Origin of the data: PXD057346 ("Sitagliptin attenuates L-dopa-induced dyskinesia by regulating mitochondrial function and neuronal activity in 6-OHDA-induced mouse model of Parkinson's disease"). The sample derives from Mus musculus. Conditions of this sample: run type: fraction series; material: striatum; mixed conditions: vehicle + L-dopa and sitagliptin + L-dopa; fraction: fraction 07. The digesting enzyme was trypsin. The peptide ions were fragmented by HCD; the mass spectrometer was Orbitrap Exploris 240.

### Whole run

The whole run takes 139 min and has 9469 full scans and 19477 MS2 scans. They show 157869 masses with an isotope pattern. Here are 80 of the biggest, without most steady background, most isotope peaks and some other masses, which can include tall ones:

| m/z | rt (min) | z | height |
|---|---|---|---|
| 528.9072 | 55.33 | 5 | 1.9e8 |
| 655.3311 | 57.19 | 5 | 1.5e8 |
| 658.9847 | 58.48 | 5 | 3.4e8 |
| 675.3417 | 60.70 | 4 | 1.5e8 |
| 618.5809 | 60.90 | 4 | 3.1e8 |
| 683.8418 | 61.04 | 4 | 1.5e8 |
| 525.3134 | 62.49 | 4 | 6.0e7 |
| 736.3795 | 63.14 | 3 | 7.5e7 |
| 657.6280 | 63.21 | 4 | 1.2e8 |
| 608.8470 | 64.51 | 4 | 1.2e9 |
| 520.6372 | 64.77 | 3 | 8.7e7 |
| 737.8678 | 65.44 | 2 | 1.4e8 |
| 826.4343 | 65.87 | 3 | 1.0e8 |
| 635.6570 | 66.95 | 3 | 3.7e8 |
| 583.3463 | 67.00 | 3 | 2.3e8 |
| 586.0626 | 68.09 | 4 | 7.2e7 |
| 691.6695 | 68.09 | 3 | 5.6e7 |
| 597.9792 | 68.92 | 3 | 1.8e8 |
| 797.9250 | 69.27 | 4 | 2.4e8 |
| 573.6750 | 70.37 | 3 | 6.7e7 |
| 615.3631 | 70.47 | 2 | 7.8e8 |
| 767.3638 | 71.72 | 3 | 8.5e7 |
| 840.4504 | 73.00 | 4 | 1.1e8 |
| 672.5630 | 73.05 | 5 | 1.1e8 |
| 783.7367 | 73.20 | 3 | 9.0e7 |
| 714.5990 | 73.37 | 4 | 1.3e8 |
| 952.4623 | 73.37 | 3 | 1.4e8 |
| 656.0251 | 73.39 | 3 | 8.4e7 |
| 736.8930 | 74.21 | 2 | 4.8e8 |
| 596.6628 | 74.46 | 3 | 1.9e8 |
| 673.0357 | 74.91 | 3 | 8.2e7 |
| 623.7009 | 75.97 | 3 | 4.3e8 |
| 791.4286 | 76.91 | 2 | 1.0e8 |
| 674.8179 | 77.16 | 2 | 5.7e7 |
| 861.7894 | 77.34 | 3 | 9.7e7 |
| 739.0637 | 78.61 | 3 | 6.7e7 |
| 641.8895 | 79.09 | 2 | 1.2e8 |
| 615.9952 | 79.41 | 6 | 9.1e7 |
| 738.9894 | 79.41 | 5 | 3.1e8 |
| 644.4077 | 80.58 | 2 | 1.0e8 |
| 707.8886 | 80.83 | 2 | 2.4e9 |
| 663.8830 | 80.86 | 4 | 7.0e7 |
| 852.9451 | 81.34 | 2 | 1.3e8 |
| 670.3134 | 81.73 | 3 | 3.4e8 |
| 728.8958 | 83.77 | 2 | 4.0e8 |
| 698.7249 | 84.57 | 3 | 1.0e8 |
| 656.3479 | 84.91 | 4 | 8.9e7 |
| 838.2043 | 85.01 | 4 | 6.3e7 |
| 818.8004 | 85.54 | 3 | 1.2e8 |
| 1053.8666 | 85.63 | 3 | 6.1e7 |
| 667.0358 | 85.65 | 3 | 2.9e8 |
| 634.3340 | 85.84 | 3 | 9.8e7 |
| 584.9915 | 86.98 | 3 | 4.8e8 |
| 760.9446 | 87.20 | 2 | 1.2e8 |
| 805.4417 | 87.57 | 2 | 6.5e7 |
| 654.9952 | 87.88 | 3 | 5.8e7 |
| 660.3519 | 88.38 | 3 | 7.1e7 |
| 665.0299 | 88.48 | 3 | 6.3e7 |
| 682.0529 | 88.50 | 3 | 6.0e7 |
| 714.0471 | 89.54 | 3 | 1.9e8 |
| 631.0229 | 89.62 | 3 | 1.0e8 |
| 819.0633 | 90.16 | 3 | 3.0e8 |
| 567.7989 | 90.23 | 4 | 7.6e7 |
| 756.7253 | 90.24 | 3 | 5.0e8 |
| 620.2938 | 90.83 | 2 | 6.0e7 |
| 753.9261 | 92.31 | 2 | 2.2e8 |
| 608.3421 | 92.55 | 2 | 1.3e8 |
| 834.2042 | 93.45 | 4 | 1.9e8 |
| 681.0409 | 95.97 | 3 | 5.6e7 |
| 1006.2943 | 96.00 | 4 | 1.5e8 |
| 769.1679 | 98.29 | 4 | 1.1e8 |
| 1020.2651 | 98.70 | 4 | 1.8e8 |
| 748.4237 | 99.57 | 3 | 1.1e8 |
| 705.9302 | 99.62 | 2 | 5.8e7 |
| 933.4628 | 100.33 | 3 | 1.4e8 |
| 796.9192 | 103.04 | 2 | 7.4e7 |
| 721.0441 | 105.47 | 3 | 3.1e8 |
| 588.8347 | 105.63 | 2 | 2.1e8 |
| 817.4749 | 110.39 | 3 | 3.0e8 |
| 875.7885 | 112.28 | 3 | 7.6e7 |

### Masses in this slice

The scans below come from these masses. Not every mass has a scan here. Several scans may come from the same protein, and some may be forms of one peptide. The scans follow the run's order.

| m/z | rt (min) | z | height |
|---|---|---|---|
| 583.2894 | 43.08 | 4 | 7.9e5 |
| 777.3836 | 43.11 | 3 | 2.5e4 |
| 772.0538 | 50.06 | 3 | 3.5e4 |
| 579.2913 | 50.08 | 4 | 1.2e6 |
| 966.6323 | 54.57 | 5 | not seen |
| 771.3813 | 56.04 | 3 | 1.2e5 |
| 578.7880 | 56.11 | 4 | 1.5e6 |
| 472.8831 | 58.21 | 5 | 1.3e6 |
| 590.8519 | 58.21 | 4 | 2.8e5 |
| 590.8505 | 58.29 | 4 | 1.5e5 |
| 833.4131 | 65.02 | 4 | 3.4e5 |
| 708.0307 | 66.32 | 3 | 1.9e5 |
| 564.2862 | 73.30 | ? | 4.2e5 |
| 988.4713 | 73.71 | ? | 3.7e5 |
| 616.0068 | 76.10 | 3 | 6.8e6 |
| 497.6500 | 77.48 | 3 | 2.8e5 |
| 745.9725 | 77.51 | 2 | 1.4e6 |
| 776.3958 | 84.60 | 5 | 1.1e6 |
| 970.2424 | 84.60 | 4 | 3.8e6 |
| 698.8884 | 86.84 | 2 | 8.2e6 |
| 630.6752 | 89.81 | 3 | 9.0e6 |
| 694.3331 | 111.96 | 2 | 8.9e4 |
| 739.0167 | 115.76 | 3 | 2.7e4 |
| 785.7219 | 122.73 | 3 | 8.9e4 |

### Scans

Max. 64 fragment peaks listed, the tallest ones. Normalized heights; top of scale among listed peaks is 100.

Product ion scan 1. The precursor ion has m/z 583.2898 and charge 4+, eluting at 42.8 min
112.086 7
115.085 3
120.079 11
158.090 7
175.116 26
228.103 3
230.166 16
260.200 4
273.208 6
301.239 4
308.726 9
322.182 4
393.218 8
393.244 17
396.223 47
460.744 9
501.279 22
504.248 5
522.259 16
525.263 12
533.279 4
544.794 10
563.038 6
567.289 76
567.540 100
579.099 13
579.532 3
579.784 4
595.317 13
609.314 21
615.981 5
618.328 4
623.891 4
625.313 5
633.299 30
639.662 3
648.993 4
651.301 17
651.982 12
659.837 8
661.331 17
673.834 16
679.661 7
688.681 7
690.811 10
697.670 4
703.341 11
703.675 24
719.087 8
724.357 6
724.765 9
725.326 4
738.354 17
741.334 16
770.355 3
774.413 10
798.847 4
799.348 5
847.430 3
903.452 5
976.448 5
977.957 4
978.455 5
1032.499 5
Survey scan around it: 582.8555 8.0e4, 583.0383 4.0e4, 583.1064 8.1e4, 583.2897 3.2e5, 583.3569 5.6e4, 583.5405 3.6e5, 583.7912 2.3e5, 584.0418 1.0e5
Explained peaks: y1 (175.12); y2 (322.18); y3 (393.22); y4 (522.26); y6²⁺ (396.22); y7²⁺ (460.74); y8²⁺ (525.26); y10²⁺ (633.30); y11²⁺ (690.81); y12²⁺ (741.33); y13²⁺ (798.85); y14³⁺ (651.98); b5²⁺ (533.28); b9²⁺ (770.36); y1-NH3 (158.09); y4-H2O (504.25); y5-NH3 (661.33); y6-NH3 (774.41); y7-NH3 (903.45); y8-NH3 (1032.50); precursor-CH4SO⁴⁺ (567.29); immonium R-NH3 (112.09); immonium F (120.08); intact tag (230.17); precursor-CH4SO⁴⁺ isotope (567.54); y13²⁺ isotope (799.35)
Potential peptides: {"[+229.1629]-M[+15.9949]K[+229.1629]DTDSEEEIREAFR": "99%"}
From: Calmodulin-1 (Calm1, P0DP26) (or a close relative)

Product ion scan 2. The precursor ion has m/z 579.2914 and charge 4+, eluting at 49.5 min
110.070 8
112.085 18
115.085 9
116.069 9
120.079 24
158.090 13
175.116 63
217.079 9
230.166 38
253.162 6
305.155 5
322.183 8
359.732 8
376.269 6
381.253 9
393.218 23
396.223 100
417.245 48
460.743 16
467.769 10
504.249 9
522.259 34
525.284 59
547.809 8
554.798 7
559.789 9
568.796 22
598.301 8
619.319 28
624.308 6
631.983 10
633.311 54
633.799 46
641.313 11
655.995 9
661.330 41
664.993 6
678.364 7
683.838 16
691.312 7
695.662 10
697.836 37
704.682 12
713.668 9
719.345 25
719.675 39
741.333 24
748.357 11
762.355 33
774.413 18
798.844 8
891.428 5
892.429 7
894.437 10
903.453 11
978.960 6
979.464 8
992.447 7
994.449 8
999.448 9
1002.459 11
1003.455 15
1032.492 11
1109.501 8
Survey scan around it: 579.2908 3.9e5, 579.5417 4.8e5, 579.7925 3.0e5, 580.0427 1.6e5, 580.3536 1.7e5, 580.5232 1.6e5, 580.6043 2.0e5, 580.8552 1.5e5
Compared with scan 1, the neutral mass is about 15.99 Da lighter. Recurring here: that scan's y1, y2, y3, y4, y6²⁺, y7²⁺, y12²⁺ and y13²⁺. Moved by the same mass, divided by the ion's charge: scan 1's b5²⁺ to 525.28, b9²⁺ to 762.36.
Explained peaks: y1 (175.12); y2 (322.18); y3 (393.22); y4 (522.26); y6²⁺ (396.22); y7²⁺ (460.74); y12²⁺ (741.33); y13²⁺ (798.84); b2²⁺ (359.73); b3²⁺ (417.25); b4²⁺ (467.77); b5²⁺ (525.28); b6²⁺ (568.80); b7²⁺ (633.31); b8²⁺ (697.84); b9²⁺ (762.36); b11³⁺ (598.30); b12³⁺ (641.31); b13³⁺ (664.99); y1-NH3 (158.09); y2-NH3 (305.16); y4-H2O (504.25); y5-NH3 (661.33); y6-NH3 (774.41); y7-NH3 (903.45); y8-NH3 (1032.49); b6-H2O²⁺ (559.79); b7-H2O²⁺ (624.31); internal DT (217.08); immonium R-NH3 (112.09); immonium F (120.08); intact tag (230.17)
Potential peptides: {"[+229.1629]-MK[+229.1629]DTDSEEEIREAFR": "99%"}
From: Calmodulin-1 (Calm1, P0DP26) (or a close relative)

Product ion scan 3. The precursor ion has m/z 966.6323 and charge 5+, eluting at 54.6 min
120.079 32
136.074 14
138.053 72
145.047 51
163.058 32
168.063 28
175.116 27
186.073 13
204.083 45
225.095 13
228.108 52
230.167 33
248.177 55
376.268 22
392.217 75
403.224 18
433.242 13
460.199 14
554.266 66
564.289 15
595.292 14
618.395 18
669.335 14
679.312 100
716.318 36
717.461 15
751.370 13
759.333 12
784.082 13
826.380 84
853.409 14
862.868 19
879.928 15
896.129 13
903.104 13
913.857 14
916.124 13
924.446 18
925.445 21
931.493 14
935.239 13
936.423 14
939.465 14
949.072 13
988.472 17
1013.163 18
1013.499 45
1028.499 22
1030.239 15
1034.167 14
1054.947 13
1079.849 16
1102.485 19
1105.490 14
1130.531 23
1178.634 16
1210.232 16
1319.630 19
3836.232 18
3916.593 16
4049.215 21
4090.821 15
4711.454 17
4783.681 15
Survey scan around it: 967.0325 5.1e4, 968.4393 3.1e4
Explained peaks: none made
Potential peptides: no peptide assigned

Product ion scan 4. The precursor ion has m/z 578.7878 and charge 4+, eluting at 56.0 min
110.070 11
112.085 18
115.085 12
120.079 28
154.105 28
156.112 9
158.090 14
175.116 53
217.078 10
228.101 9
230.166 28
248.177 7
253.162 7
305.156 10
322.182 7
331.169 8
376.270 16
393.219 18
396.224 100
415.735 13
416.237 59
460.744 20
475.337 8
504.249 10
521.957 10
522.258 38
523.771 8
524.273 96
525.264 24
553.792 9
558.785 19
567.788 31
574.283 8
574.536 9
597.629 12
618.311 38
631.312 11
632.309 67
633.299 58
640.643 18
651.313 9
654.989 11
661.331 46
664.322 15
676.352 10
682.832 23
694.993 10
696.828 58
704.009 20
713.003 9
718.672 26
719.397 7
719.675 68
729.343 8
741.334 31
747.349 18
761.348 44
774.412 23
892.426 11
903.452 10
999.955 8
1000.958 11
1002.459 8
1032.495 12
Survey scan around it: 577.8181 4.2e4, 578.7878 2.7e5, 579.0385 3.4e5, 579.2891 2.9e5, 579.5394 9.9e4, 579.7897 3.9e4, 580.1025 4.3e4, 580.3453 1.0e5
Compared with scan 1, the neutral mass is about 18.01 Da lighter. Recurring here: scan 1's y2, y3, y4, y6²⁺, y7²⁺, y8²⁺, y10²⁺ and y12²⁺. Shifted by that mass, divided by the ion's charge: scan 1's b5²⁺ to 524.27, b9²⁺ to 761.35.
Explained peaks: y1 (175.12); y2 (322.18); y3 (393.22); y4 (522.26); y6²⁺ (396.22); y7²⁺ (460.74); y8²⁺ (525.26); y10²⁺ (633.30); y12²⁺ (741.33); b3²⁺ (416.24); b5²⁺ (524.27); b6²⁺ (567.79); b7²⁺ (632.31); b8²⁺ (696.83); b9²⁺ (761.35); b11³⁺ (597.63); b12³⁺ (640.64); b13³⁺ (664.32); y1-NH3 (158.09); y2-NH3 (305.16); y4-H2O (504.25); y5-NH3 (661.33); y5-NH3²⁺ (331.17); y6-NH3 (774.41); y7-NH3 (903.45); y8-NH3 (1032.50); b6-H2O²⁺ (558.79); precursor-H2O⁴⁺ (574.28); precursor-NH3⁴⁺ (574.54); internal TD (217.08); immonium R-NH3 (112.09); immonium F (120.08); intact tag (230.17)
Potential peptides: {"[+229.1629]-M[+15.9949]K[+229.1629]D[-18.0106]TDSEEEIREAFR": "90%"}
From: Calmodulin-1 (Calm1, P0DP26) (or a close relative)

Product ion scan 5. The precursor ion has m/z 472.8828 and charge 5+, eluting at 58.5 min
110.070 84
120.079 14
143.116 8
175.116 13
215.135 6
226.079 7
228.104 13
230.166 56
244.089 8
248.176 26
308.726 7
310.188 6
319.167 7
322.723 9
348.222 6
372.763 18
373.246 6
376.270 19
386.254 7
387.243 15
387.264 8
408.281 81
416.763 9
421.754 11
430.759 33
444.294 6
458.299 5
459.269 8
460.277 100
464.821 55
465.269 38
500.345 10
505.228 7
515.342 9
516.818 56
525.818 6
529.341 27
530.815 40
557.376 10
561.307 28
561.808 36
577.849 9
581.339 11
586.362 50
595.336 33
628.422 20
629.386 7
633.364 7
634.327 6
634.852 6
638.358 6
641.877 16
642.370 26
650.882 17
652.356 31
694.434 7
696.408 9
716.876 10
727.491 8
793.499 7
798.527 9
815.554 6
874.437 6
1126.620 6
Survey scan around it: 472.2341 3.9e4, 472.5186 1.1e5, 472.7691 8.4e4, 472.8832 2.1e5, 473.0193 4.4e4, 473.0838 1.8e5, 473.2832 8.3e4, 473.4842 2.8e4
Explained peaks: y1 (376.27); y4²⁺ (372.76); y5 (815.55); y5²⁺ (408.28); y6²⁺ (464.82); y7²⁺ (529.34); y8²⁺ (586.36); y9²⁺ (650.88); b2²⁺ (322.72); b3²⁺ (387.24); b4²⁺ (430.76); b6²⁺ (530.82); b7²⁺ (595.34); b8²⁺ (652.36); b9²⁺ (716.88); y2-NH3 (515.34); y3-NH3 (628.42); y4-NH3 (727.49); y5-NH3 (798.53); y8-NH3²⁺ (577.85); y9-H2O²⁺ (641.88); y9-NH3²⁺ (642.37); b4-H2O²⁺ (421.75); b5-H2O²⁺ (465.27); internal EN-H2O (226.08); internal EN (244.09); intact tag (230.17)
Potential peptides: {"[+229.1629]-GK[+229.1629]ESSIENEIAVLRK[+229.1629]": "99%"}
From: Calcium/calmodulin-dependent protein kinase type 1D (Camk1d, Q8BW96)
Probable co-eluting peptide: [+229.1629]-ITLHVPEHLIADGSR/4 at m/z 472.52, with y1 (175.12); y3 (319.17); b2 (444.29); y5 (505.23); b3 (557.38); b4 (694.43); b5 (793.50)

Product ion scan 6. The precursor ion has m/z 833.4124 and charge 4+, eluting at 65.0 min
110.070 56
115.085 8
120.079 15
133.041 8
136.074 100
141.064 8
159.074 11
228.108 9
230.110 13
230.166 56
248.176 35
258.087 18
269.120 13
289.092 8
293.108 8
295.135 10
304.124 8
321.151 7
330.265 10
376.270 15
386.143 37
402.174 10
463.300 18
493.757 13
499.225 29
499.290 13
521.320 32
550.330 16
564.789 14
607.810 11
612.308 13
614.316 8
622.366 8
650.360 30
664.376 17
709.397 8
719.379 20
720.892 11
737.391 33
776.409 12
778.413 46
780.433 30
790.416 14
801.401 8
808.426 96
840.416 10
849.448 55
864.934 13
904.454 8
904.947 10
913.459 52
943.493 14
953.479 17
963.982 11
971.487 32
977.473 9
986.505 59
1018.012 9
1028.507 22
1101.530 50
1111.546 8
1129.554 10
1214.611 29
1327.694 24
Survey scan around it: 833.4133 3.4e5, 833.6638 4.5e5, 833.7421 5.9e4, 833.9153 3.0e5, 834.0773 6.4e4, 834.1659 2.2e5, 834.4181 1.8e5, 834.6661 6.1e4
Explained peaks: y1 (376.27); y2 (463.30); y3 (550.33); y4 (664.38); y5 (778.41); y6 (849.45); y7 (986.51); y7²⁺ (493.76); y8 (1101.53); y9 (1214.61); y9²⁺ (607.81); y10 (1327.69); y11²⁺ (720.89); y13²⁺ (864.93); y14²⁺ (913.46); y15²⁺ (963.98); b2 (521.32); b3 (650.36); b4 (737.39); b5 (808.43); b6 (971.49); b7 (1028.51); b8 (1129.55); y12-NH3²⁺ (776.41); y14-H2O²⁺ (904.45); y14-NH3²⁺ (904.95); b4-H2O (719.38); b5-H2O (790.42); b6-H2O (953.48); b8-H2O (1111.55); a1 (330.27); a3 (622.37); a4 (709.40); a5 (780.43); a6 (943.49); internal SA-H2O (141.06); internal SA (159.07); internal TQ (230.11); internal PC[+57.0215] (258.09); internal C[+57.0215]Q (289.09); internal YE (293.11); internal PC[+57.0215]Q (386.14); internal C[+57.0215]QL (402.17); internal PC[+57.0215]QL (499.23); internal PC[+57.0215]QLL (612.31); immonium H (110.07); immonium F (120.08); immonium C(cam) (133.04); immonium Y (136.07); intact tag (230.17)
Potential peptides: {"K[+229.1629]YESAYGTQFTPC[+57.0215]QLLLDHANNSSK[+229.1629]": "99%"}
From: Trifunctional enzyme subunit alpha, mitochondrial (Hadha, Q8BMS1)

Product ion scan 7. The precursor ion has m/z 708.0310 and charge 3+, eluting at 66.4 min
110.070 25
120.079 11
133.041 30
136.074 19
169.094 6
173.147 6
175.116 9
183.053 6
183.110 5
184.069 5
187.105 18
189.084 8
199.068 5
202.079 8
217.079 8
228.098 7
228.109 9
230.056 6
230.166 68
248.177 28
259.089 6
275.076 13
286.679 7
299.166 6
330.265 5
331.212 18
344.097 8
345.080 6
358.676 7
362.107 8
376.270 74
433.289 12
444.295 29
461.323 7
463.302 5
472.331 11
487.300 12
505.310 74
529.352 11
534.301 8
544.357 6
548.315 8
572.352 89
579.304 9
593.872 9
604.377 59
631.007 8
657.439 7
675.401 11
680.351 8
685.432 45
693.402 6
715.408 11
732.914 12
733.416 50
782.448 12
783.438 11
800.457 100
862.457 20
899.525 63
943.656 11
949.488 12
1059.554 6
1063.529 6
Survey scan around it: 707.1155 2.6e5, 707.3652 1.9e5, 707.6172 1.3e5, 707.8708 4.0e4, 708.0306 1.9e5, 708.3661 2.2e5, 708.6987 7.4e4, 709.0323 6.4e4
Explained peaks: y1 (376.27); y2 (505.31); y3 (604.38); y4 (733.42); y5 (862.46); y6 (949.49); y7 (1063.53); b1 (331.21); b2 (444.30); b3 (572.35); b4 (685.43); b5 (800.46); b6 (899.53); b7 (1059.55); y2-H2O (487.30); y4-H2O (715.41); b5-H2O (782.45); b5-NH3 (783.44); a3 (544.36); a4 (657.44); internal NS-H2O (184.07); internal SE-CO (189.08); internal SE-H2O (199.07); internal NS (202.08); internal SE (217.08); internal EE (259.09); internal C[+57.0215]N (275.08); internal C[+57.0215]NS-H2O (344.10); internal C[+57.0215]NS (362.11); immonium C(cam) (133.04); intact tag (230.17)
Potential peptides: {"[+229.1629]-TIQLN[+0.9840]VC[+57.0215]NSEEVEK[+229.1629]": "99%"}
From: D-beta-hydroxybutyrate dehydrogenase, mitochondrial (Bdh1, Q80XN0)

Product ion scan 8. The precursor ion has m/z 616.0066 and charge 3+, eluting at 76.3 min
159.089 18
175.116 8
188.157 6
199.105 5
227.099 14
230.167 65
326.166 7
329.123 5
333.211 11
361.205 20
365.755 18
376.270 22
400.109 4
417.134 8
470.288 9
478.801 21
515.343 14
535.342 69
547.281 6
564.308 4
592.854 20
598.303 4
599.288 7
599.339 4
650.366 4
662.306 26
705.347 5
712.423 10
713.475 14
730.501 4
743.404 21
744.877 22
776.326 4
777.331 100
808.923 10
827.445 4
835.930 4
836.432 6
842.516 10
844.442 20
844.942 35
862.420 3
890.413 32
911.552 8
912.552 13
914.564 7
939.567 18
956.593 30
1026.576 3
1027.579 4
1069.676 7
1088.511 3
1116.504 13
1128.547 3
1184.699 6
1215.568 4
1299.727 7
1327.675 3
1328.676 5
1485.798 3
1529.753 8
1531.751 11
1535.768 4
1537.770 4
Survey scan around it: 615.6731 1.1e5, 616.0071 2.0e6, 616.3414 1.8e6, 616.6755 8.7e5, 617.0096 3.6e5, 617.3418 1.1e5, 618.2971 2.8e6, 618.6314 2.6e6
Explained peaks: y1 (376.27); y4 (730.50); y4²⁺ (365.76); y6 (956.59); y6²⁺ (478.80); y7 (1069.68); y7²⁺ (535.34); y8 (1184.70); y8²⁺ (592.85); y9 (1299.73); y9²⁺ (650.37); y10 (1485.80); y10²⁺ (743.40); b1 (361.21); b2 (547.28); b3 (662.31); b4 (777.33); b5 (890.41); b7 (1116.50); b8 (1215.57); y2-NH3 (515.34); y4-NH3 (713.48); y5-NH3 (842.52); y6-NH3 (939.57); y6-NH3²⁺ (470.29); a1 (333.21); a5 (862.42); a7 (1088.51); internal PE-CO (199.11); internal PE (227.10); internal DLP (326.17); internal WDD (417.13); immonium W (159.09); intact tag (230.17)
Potential peptides: {"[+229.1629]-MWDDLPEVVRK[+229.1629]": "99%"}
From: D-beta-hydroxybutyrate dehydrogenase, mitochondrial (Bdh1, Q80XN0)

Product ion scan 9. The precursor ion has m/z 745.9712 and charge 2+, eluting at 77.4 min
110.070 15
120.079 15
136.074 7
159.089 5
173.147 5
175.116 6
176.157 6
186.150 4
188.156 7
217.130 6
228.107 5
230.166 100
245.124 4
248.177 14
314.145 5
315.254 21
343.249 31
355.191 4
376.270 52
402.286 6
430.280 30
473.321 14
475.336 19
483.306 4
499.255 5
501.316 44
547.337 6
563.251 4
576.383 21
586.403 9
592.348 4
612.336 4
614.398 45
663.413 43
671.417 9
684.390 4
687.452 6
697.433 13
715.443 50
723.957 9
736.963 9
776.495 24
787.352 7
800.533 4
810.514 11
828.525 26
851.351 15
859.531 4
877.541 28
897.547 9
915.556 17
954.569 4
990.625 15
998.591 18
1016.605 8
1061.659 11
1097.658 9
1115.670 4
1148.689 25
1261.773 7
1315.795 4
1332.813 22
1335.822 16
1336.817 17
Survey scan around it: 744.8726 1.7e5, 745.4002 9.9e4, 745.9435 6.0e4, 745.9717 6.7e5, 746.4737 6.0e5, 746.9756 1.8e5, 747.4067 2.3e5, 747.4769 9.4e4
Explained peaks: y1 (376.27); y2 (475.34); y3 (576.38); y4 (663.41); y5 (776.50); y6 (877.54); y7 (990.63); y8 (1061.66); y9 (1148.69); b1 (343.25); b2 (430.28); b3 (501.32); b4 (614.40); b5 (715.44); b6 (828.53); b7 (915.56); b8 (1016.61); b9 (1115.67); y6-H2O (859.53); b3-H2O (483.31); b5-H2O (697.43); b6-H2O (810.51); b7-H2O (897.55); b8-H2O (998.59); b9-H2O (1097.66); a1 (315.25); a2 (402.29); a3 (473.32); a4 (586.40); a5 (687.45); a6 (800.53); precursor-H2O²⁺ (736.96); intact tag (230.17)
Potential peptides: {"[+229.1629]-LSALTLSTVK[+229.1629]": "99%"}
From: Neurexin-2 (Nrxn2, E9Q7X7)

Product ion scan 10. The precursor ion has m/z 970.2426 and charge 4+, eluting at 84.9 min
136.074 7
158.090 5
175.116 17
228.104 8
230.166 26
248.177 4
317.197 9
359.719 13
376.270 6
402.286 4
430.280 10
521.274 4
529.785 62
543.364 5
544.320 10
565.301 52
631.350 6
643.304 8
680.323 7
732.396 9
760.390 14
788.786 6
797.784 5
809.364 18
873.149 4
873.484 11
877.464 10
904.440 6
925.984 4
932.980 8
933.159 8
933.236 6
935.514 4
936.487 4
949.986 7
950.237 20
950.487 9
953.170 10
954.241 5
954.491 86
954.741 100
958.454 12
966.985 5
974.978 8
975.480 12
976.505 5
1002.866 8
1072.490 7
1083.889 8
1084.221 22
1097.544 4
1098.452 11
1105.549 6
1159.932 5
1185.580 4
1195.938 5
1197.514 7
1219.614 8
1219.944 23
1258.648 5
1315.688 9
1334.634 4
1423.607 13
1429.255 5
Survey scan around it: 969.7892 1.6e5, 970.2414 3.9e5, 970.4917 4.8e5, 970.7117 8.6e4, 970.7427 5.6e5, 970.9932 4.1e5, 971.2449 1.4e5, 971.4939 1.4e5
Explained peaks: y1 (175.12); y4 (565.30); y5 (680.32); y6 (809.36); y9 (1098.45); y10 (1197.51); y12 (1423.61); y15²⁺ (974.98); y20²⁺ (1258.65); b1 (317.20); b2 (430.28); b3 (544.32); b4 (631.35); b5 (760.39); y1-NH3 (158.09); b7-CH4SO (958.45); b8-CH4SO (1072.49); b9-CH4SO (1185.58); a2 (402.29); a5 (732.40); precursor-CH4SO⁴⁺ (954.24); immonium Y (136.07); intact tag (230.17); y15²⁺ isotope (975.48)
Potential peptides: {"[+229.1629]-SLNSEM[+15.9949]DNILANLRLPAK[+229.1629]PEVSSDEDVQYR": "90%"}
From: Trifunctional enzyme subunit alpha, mitochondrial (Hadha, Q8BMS1)

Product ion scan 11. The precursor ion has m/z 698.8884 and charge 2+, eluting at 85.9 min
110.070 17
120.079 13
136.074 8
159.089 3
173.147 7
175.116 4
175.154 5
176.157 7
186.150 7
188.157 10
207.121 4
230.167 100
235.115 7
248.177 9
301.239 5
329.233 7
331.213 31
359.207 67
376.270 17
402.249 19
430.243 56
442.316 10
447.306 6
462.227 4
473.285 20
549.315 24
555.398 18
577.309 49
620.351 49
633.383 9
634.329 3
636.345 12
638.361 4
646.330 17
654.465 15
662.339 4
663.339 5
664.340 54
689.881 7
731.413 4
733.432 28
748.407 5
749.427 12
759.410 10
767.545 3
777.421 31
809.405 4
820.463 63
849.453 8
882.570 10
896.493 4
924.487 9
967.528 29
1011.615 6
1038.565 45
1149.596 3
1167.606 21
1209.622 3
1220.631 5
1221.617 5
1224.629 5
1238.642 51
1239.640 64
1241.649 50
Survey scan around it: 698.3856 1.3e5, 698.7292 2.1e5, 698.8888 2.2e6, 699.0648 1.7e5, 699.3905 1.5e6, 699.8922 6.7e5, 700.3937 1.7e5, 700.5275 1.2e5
Explained peaks: y1 (376.27); y2 (473.29); y3 (620.35); y4 (733.43); y5 (820.46); y6 (967.53); y7 (1038.57); b1 (359.21); b2 (430.24); b3 (577.31); b4 (664.34); b5 (777.42); b6 (924.49); b4-H2O (646.33); b5-H2O (759.41); a1 (331.21); a2 (402.25); a3 (549.32); a4 (636.35); a5 (749.43); a6 (896.49); precursor-H2O²⁺ (689.88); immonium F (120.08); intact tag (230.17)
Potential peptides: {"[+229.1629]-EAFSLFD[-18.0106]K[+229.1629]": "90%"}
From: Calmodulin-1 (Calm1, P0DP26) (or a close relative)

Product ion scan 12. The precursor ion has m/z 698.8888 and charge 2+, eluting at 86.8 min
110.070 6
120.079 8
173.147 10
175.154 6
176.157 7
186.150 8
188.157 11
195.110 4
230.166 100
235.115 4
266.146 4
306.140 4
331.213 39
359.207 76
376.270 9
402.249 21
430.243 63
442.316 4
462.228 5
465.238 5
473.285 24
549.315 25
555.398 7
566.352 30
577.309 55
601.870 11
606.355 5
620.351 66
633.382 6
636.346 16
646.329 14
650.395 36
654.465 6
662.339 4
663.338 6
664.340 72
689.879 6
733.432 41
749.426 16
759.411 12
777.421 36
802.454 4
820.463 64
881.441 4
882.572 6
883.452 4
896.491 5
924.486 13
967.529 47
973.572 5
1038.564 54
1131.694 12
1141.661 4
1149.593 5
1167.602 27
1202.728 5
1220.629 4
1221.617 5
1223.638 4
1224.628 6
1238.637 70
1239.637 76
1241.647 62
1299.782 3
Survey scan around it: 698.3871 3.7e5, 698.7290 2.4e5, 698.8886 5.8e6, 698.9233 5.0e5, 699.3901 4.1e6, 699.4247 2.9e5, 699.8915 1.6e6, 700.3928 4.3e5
Same precursor as scan 11. The peaks in common include that scan's b6, y1, y2, y3, y4, y5, y6 and y7.
Explained peaks: y1 (376.27); y2 (473.29); y3 (620.35); y4 (733.43); y5 (820.46); y6 (967.53); y7 (1038.56); b1 (359.21); b2 (430.24); b3 (577.31); b4 (664.34); b5 (777.42); b6 (924.49); y5-H2O (802.45); b4-H2O (646.33); b5-H2O (759.41); a1 (331.21); a2 (402.25); a3 (549.32); a4 (636.35); a5 (749.43); a6 (896.49); precursor-H2O²⁺ (689.88); internal AFS (306.14); immonium F (120.08); intact tag (230.17)
Potential peptides: {"[+229.1629]-EAFSLFD[-18.0106]K[+229.1629]": "90%"}
From: Calmodulin-1 (Calm1, P0DP26) (or a close relative)

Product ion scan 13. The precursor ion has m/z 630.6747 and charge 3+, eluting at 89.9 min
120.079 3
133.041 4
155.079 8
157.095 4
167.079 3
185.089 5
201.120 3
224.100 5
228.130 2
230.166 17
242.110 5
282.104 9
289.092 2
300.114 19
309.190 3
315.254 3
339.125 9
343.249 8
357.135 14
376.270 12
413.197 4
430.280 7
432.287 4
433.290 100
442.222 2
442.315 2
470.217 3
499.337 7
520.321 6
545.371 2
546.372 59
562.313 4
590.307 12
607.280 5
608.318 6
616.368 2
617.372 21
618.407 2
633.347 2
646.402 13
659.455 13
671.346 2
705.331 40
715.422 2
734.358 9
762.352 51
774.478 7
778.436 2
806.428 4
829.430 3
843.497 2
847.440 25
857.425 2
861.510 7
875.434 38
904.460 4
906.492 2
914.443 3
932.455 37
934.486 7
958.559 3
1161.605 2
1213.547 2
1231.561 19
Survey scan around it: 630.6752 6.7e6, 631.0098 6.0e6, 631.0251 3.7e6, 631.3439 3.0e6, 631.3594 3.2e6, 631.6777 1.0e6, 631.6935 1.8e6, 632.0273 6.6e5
Explained peaks: y1 (376.27); y4 (806.43); y5 (934.49); y7 (1161.61)
Potential peptides: {"[+229.1629]-STPTINLQEDWK[+229.1629]": "25%"}
From: Phospholipase B1, membrane-associated (Plb1, Q3TTY0), if the peptide is right

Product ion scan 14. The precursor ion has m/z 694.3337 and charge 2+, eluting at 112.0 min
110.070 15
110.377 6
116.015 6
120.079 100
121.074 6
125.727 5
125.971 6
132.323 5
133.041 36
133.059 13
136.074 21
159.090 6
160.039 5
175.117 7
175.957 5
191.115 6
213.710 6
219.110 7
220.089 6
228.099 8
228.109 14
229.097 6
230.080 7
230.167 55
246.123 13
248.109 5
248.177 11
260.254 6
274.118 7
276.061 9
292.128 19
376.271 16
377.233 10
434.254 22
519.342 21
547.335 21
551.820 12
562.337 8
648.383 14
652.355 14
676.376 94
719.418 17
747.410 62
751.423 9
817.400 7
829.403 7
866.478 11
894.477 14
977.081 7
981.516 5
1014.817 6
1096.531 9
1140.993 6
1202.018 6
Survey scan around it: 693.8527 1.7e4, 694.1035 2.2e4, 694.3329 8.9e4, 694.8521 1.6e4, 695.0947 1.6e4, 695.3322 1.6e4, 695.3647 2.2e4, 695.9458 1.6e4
Explained peaks: y2 (292.13); b1 (377.23); b2 (434.25); b3 (547.34); b4 (676.38); b5 (747.41); b6 (894.48); b7 (981.52); b8 (1096.53); y2-H2O (274.12); a3 (519.34); a4 (648.38); a5 (719.42); a6 (866.48); internal AF-CO (191.12); internal AF (219.11); internal DC[+57.0215] (276.06); immonium F (120.08); immonium C(cam) (133.04); intact tag (230.17)
Potential peptides: {"[+229.1629]-FGIEAFSDC[+57.0215]L": "99%"}
From: D-beta-hydroxybutyrate dehydrogenase, mitochondrial (Bdh1, Q80XN0)

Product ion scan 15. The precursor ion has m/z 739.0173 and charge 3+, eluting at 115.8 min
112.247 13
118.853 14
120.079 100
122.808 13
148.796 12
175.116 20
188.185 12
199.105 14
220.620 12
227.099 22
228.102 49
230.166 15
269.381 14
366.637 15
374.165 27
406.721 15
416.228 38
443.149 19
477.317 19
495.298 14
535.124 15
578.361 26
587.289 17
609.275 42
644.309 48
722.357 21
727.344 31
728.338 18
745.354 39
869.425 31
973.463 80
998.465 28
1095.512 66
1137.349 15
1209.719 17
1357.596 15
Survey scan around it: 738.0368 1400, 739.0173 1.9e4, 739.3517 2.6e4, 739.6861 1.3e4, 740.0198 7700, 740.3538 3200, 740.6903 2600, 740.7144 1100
Explained peaks: y1 (175.12); y5 (609.28); y6 (722.36); y7 (869.43); y8 (998.47); y9 (1095.51); y11 (1357.60); b2 (416.23); b4 (587.29); b5 (644.31); b6 (745.35); b8 (973.46); b6-H2O (727.34); internal PE-CO (199.11); internal PE (227.10); internal FPE (374.17); immonium F (120.08); intact tag (230.17)
Potential peptides: {"[+229.1629]-ADGNGTIDFPEFLTMMAR": "99%"}
From: Calmodulin-1 (Calm1, P0DP26)

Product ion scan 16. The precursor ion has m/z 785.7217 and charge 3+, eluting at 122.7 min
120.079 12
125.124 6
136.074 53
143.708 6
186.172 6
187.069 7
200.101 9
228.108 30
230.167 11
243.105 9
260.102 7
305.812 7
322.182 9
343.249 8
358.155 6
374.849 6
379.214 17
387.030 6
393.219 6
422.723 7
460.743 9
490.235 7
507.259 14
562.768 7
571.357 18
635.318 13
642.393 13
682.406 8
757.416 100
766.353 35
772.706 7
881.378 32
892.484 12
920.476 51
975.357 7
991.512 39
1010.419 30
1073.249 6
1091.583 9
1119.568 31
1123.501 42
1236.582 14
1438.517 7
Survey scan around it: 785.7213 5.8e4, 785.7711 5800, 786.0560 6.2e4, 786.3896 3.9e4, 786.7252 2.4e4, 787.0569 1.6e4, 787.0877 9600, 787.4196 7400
Explained peaks: b1 (343.25); b4 (757.42); b4²⁺ (379.21); b5²⁺ (422.72); immonium F (120.08); immonium Y (136.07)
Potential peptides: {"[+229.1629]-IYNHSYIYM[+15.9949]PAFSM[+15.9949]K[+229.1629]": "60%"}
From: Alpha-N-acetylneuraminide alpha-2,8-sialyltransferase (St8sia1, Q64687), if the peptide is right

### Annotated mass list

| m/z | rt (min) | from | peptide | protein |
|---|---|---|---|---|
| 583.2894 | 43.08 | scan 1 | [+229.1629]-M[+15.9949]K[+229.1629]DTDSEEEIREAFR | Calm1 (or a close relative) |
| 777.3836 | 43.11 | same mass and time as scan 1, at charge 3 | [+229.1629]-M[+15.9949]K[+229.1629]DTDSEEEIREAFR | Calm1 (or a close relative) |
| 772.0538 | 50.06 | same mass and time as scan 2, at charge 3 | [+229.1629]-MK[+229.1629]DTDSEEEIREAFR | Calm1 (or a close relative) |
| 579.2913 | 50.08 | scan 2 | [+229.1629]-MK[+229.1629]DTDSEEEIREAFR | Calm1 (or a close relative) |
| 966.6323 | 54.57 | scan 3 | not assigned | - |
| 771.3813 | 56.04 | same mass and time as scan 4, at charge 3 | [+229.1629]-M[+15.9949]K[+229.1629]D[-18.0106]TDSEEEIREAFR | Calm1 (or a close relative) |
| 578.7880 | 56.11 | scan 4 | [+229.1629]-M[+15.9949]K[+229.1629]D[-18.0106]TDSEEEIREAFR | Calm1 (or a close relative) |
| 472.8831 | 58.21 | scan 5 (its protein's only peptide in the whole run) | [+229.1629]-GK[+229.1629]ESSIENEIAVLRK[+229.1629] | Camk1d (rests on one peptide) |
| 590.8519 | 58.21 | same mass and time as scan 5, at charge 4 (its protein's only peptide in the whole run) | [+229.1629]-GK[+229.1629]ESSIENEIAVLRK[+229.1629] | Camk1d (rests on one peptide) |
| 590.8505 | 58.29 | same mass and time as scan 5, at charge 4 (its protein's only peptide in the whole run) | [+229.1629]-GK[+229.1629]ESSIENEIAVLRK[+229.1629] | Camk1d (rests on one peptide) |
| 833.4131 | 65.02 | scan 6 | K[+229.1629]YESAYGTQFTPC[+57.0215]QLLLDHANNSSK[+229.1629] | Hadha |
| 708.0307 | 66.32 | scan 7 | [+229.1629]-TIQLN[+0.9840]VC[+57.0215]NSEEVEK[+229.1629] | Bdh1 |
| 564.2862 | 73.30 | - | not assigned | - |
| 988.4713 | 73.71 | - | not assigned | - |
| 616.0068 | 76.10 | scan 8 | [+229.1629]-MWDDLPEVVRK[+229.1629] | Bdh1 |
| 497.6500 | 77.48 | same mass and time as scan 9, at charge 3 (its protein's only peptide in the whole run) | [+229.1629]-LSALTLSTVK[+229.1629] | Nrxn2 (rests on one peptide) |
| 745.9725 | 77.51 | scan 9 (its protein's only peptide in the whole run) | [+229.1629]-LSALTLSTVK[+229.1629] | Nrxn2 (rests on one peptide) |
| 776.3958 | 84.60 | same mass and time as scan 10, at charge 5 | [+229.1629]-SLNSEM[+15.9949]DNILANLRLPAK[+229.1629]PEVSSDEDVQYR | Hadha |
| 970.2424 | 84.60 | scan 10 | [+229.1629]-SLNSEM[+15.9949]DNILANLRLPAK[+229.1629]PEVSSDEDVQYR | Hadha |
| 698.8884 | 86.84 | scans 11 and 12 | [+229.1629]-EAFSLFD[-18.0106]K[+229.1629] | Calm1 (or a close relative) |
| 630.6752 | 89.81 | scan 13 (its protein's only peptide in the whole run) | [+229.1629]-STPTINLQEDWK[+229.1629] (only a guess) | Plb1, if the peptide is right (rests on one peptide) |
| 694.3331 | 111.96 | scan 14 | [+229.1629]-FGIEAFSDC[+57.0215]L | Bdh1 |
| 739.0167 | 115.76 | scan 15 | [+229.1629]-ADGNGTIDFPEFLTMMAR | Calm1 |
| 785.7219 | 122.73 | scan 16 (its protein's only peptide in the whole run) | [+229.1629]-IYNHSYIYM[+15.9949]PAFSM[+15.9949]K[+229.1629] (uncertain) | St8sia1, if the peptide is right (rests on one peptide) |

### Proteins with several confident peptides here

- Scans 1, 2, 4, 11, 12 and 15: 3 peptides of Calmodulin-1 (Calm1, P0DP26). These scans cover residues 15-22, 58-75 and 77-91 of its 149 residues. 2 of the peptides could also come from a close relative.
- Scans 6 and 10: 2 peptides of Trifunctional enzyme subunit alpha, mitochondrial (Hadha, Q8BMS1). These scans cover residues 647-676 and 735-759 of its 763 residues.
- Scans 7, 8 and 14: 3 peptides of D-beta-hydroxybutyrate dehydrogenase, mitochondrial (Bdh1, Q80XN0). These scans cover residues 109-122, 213-222 and 260-270 of its 343 residues.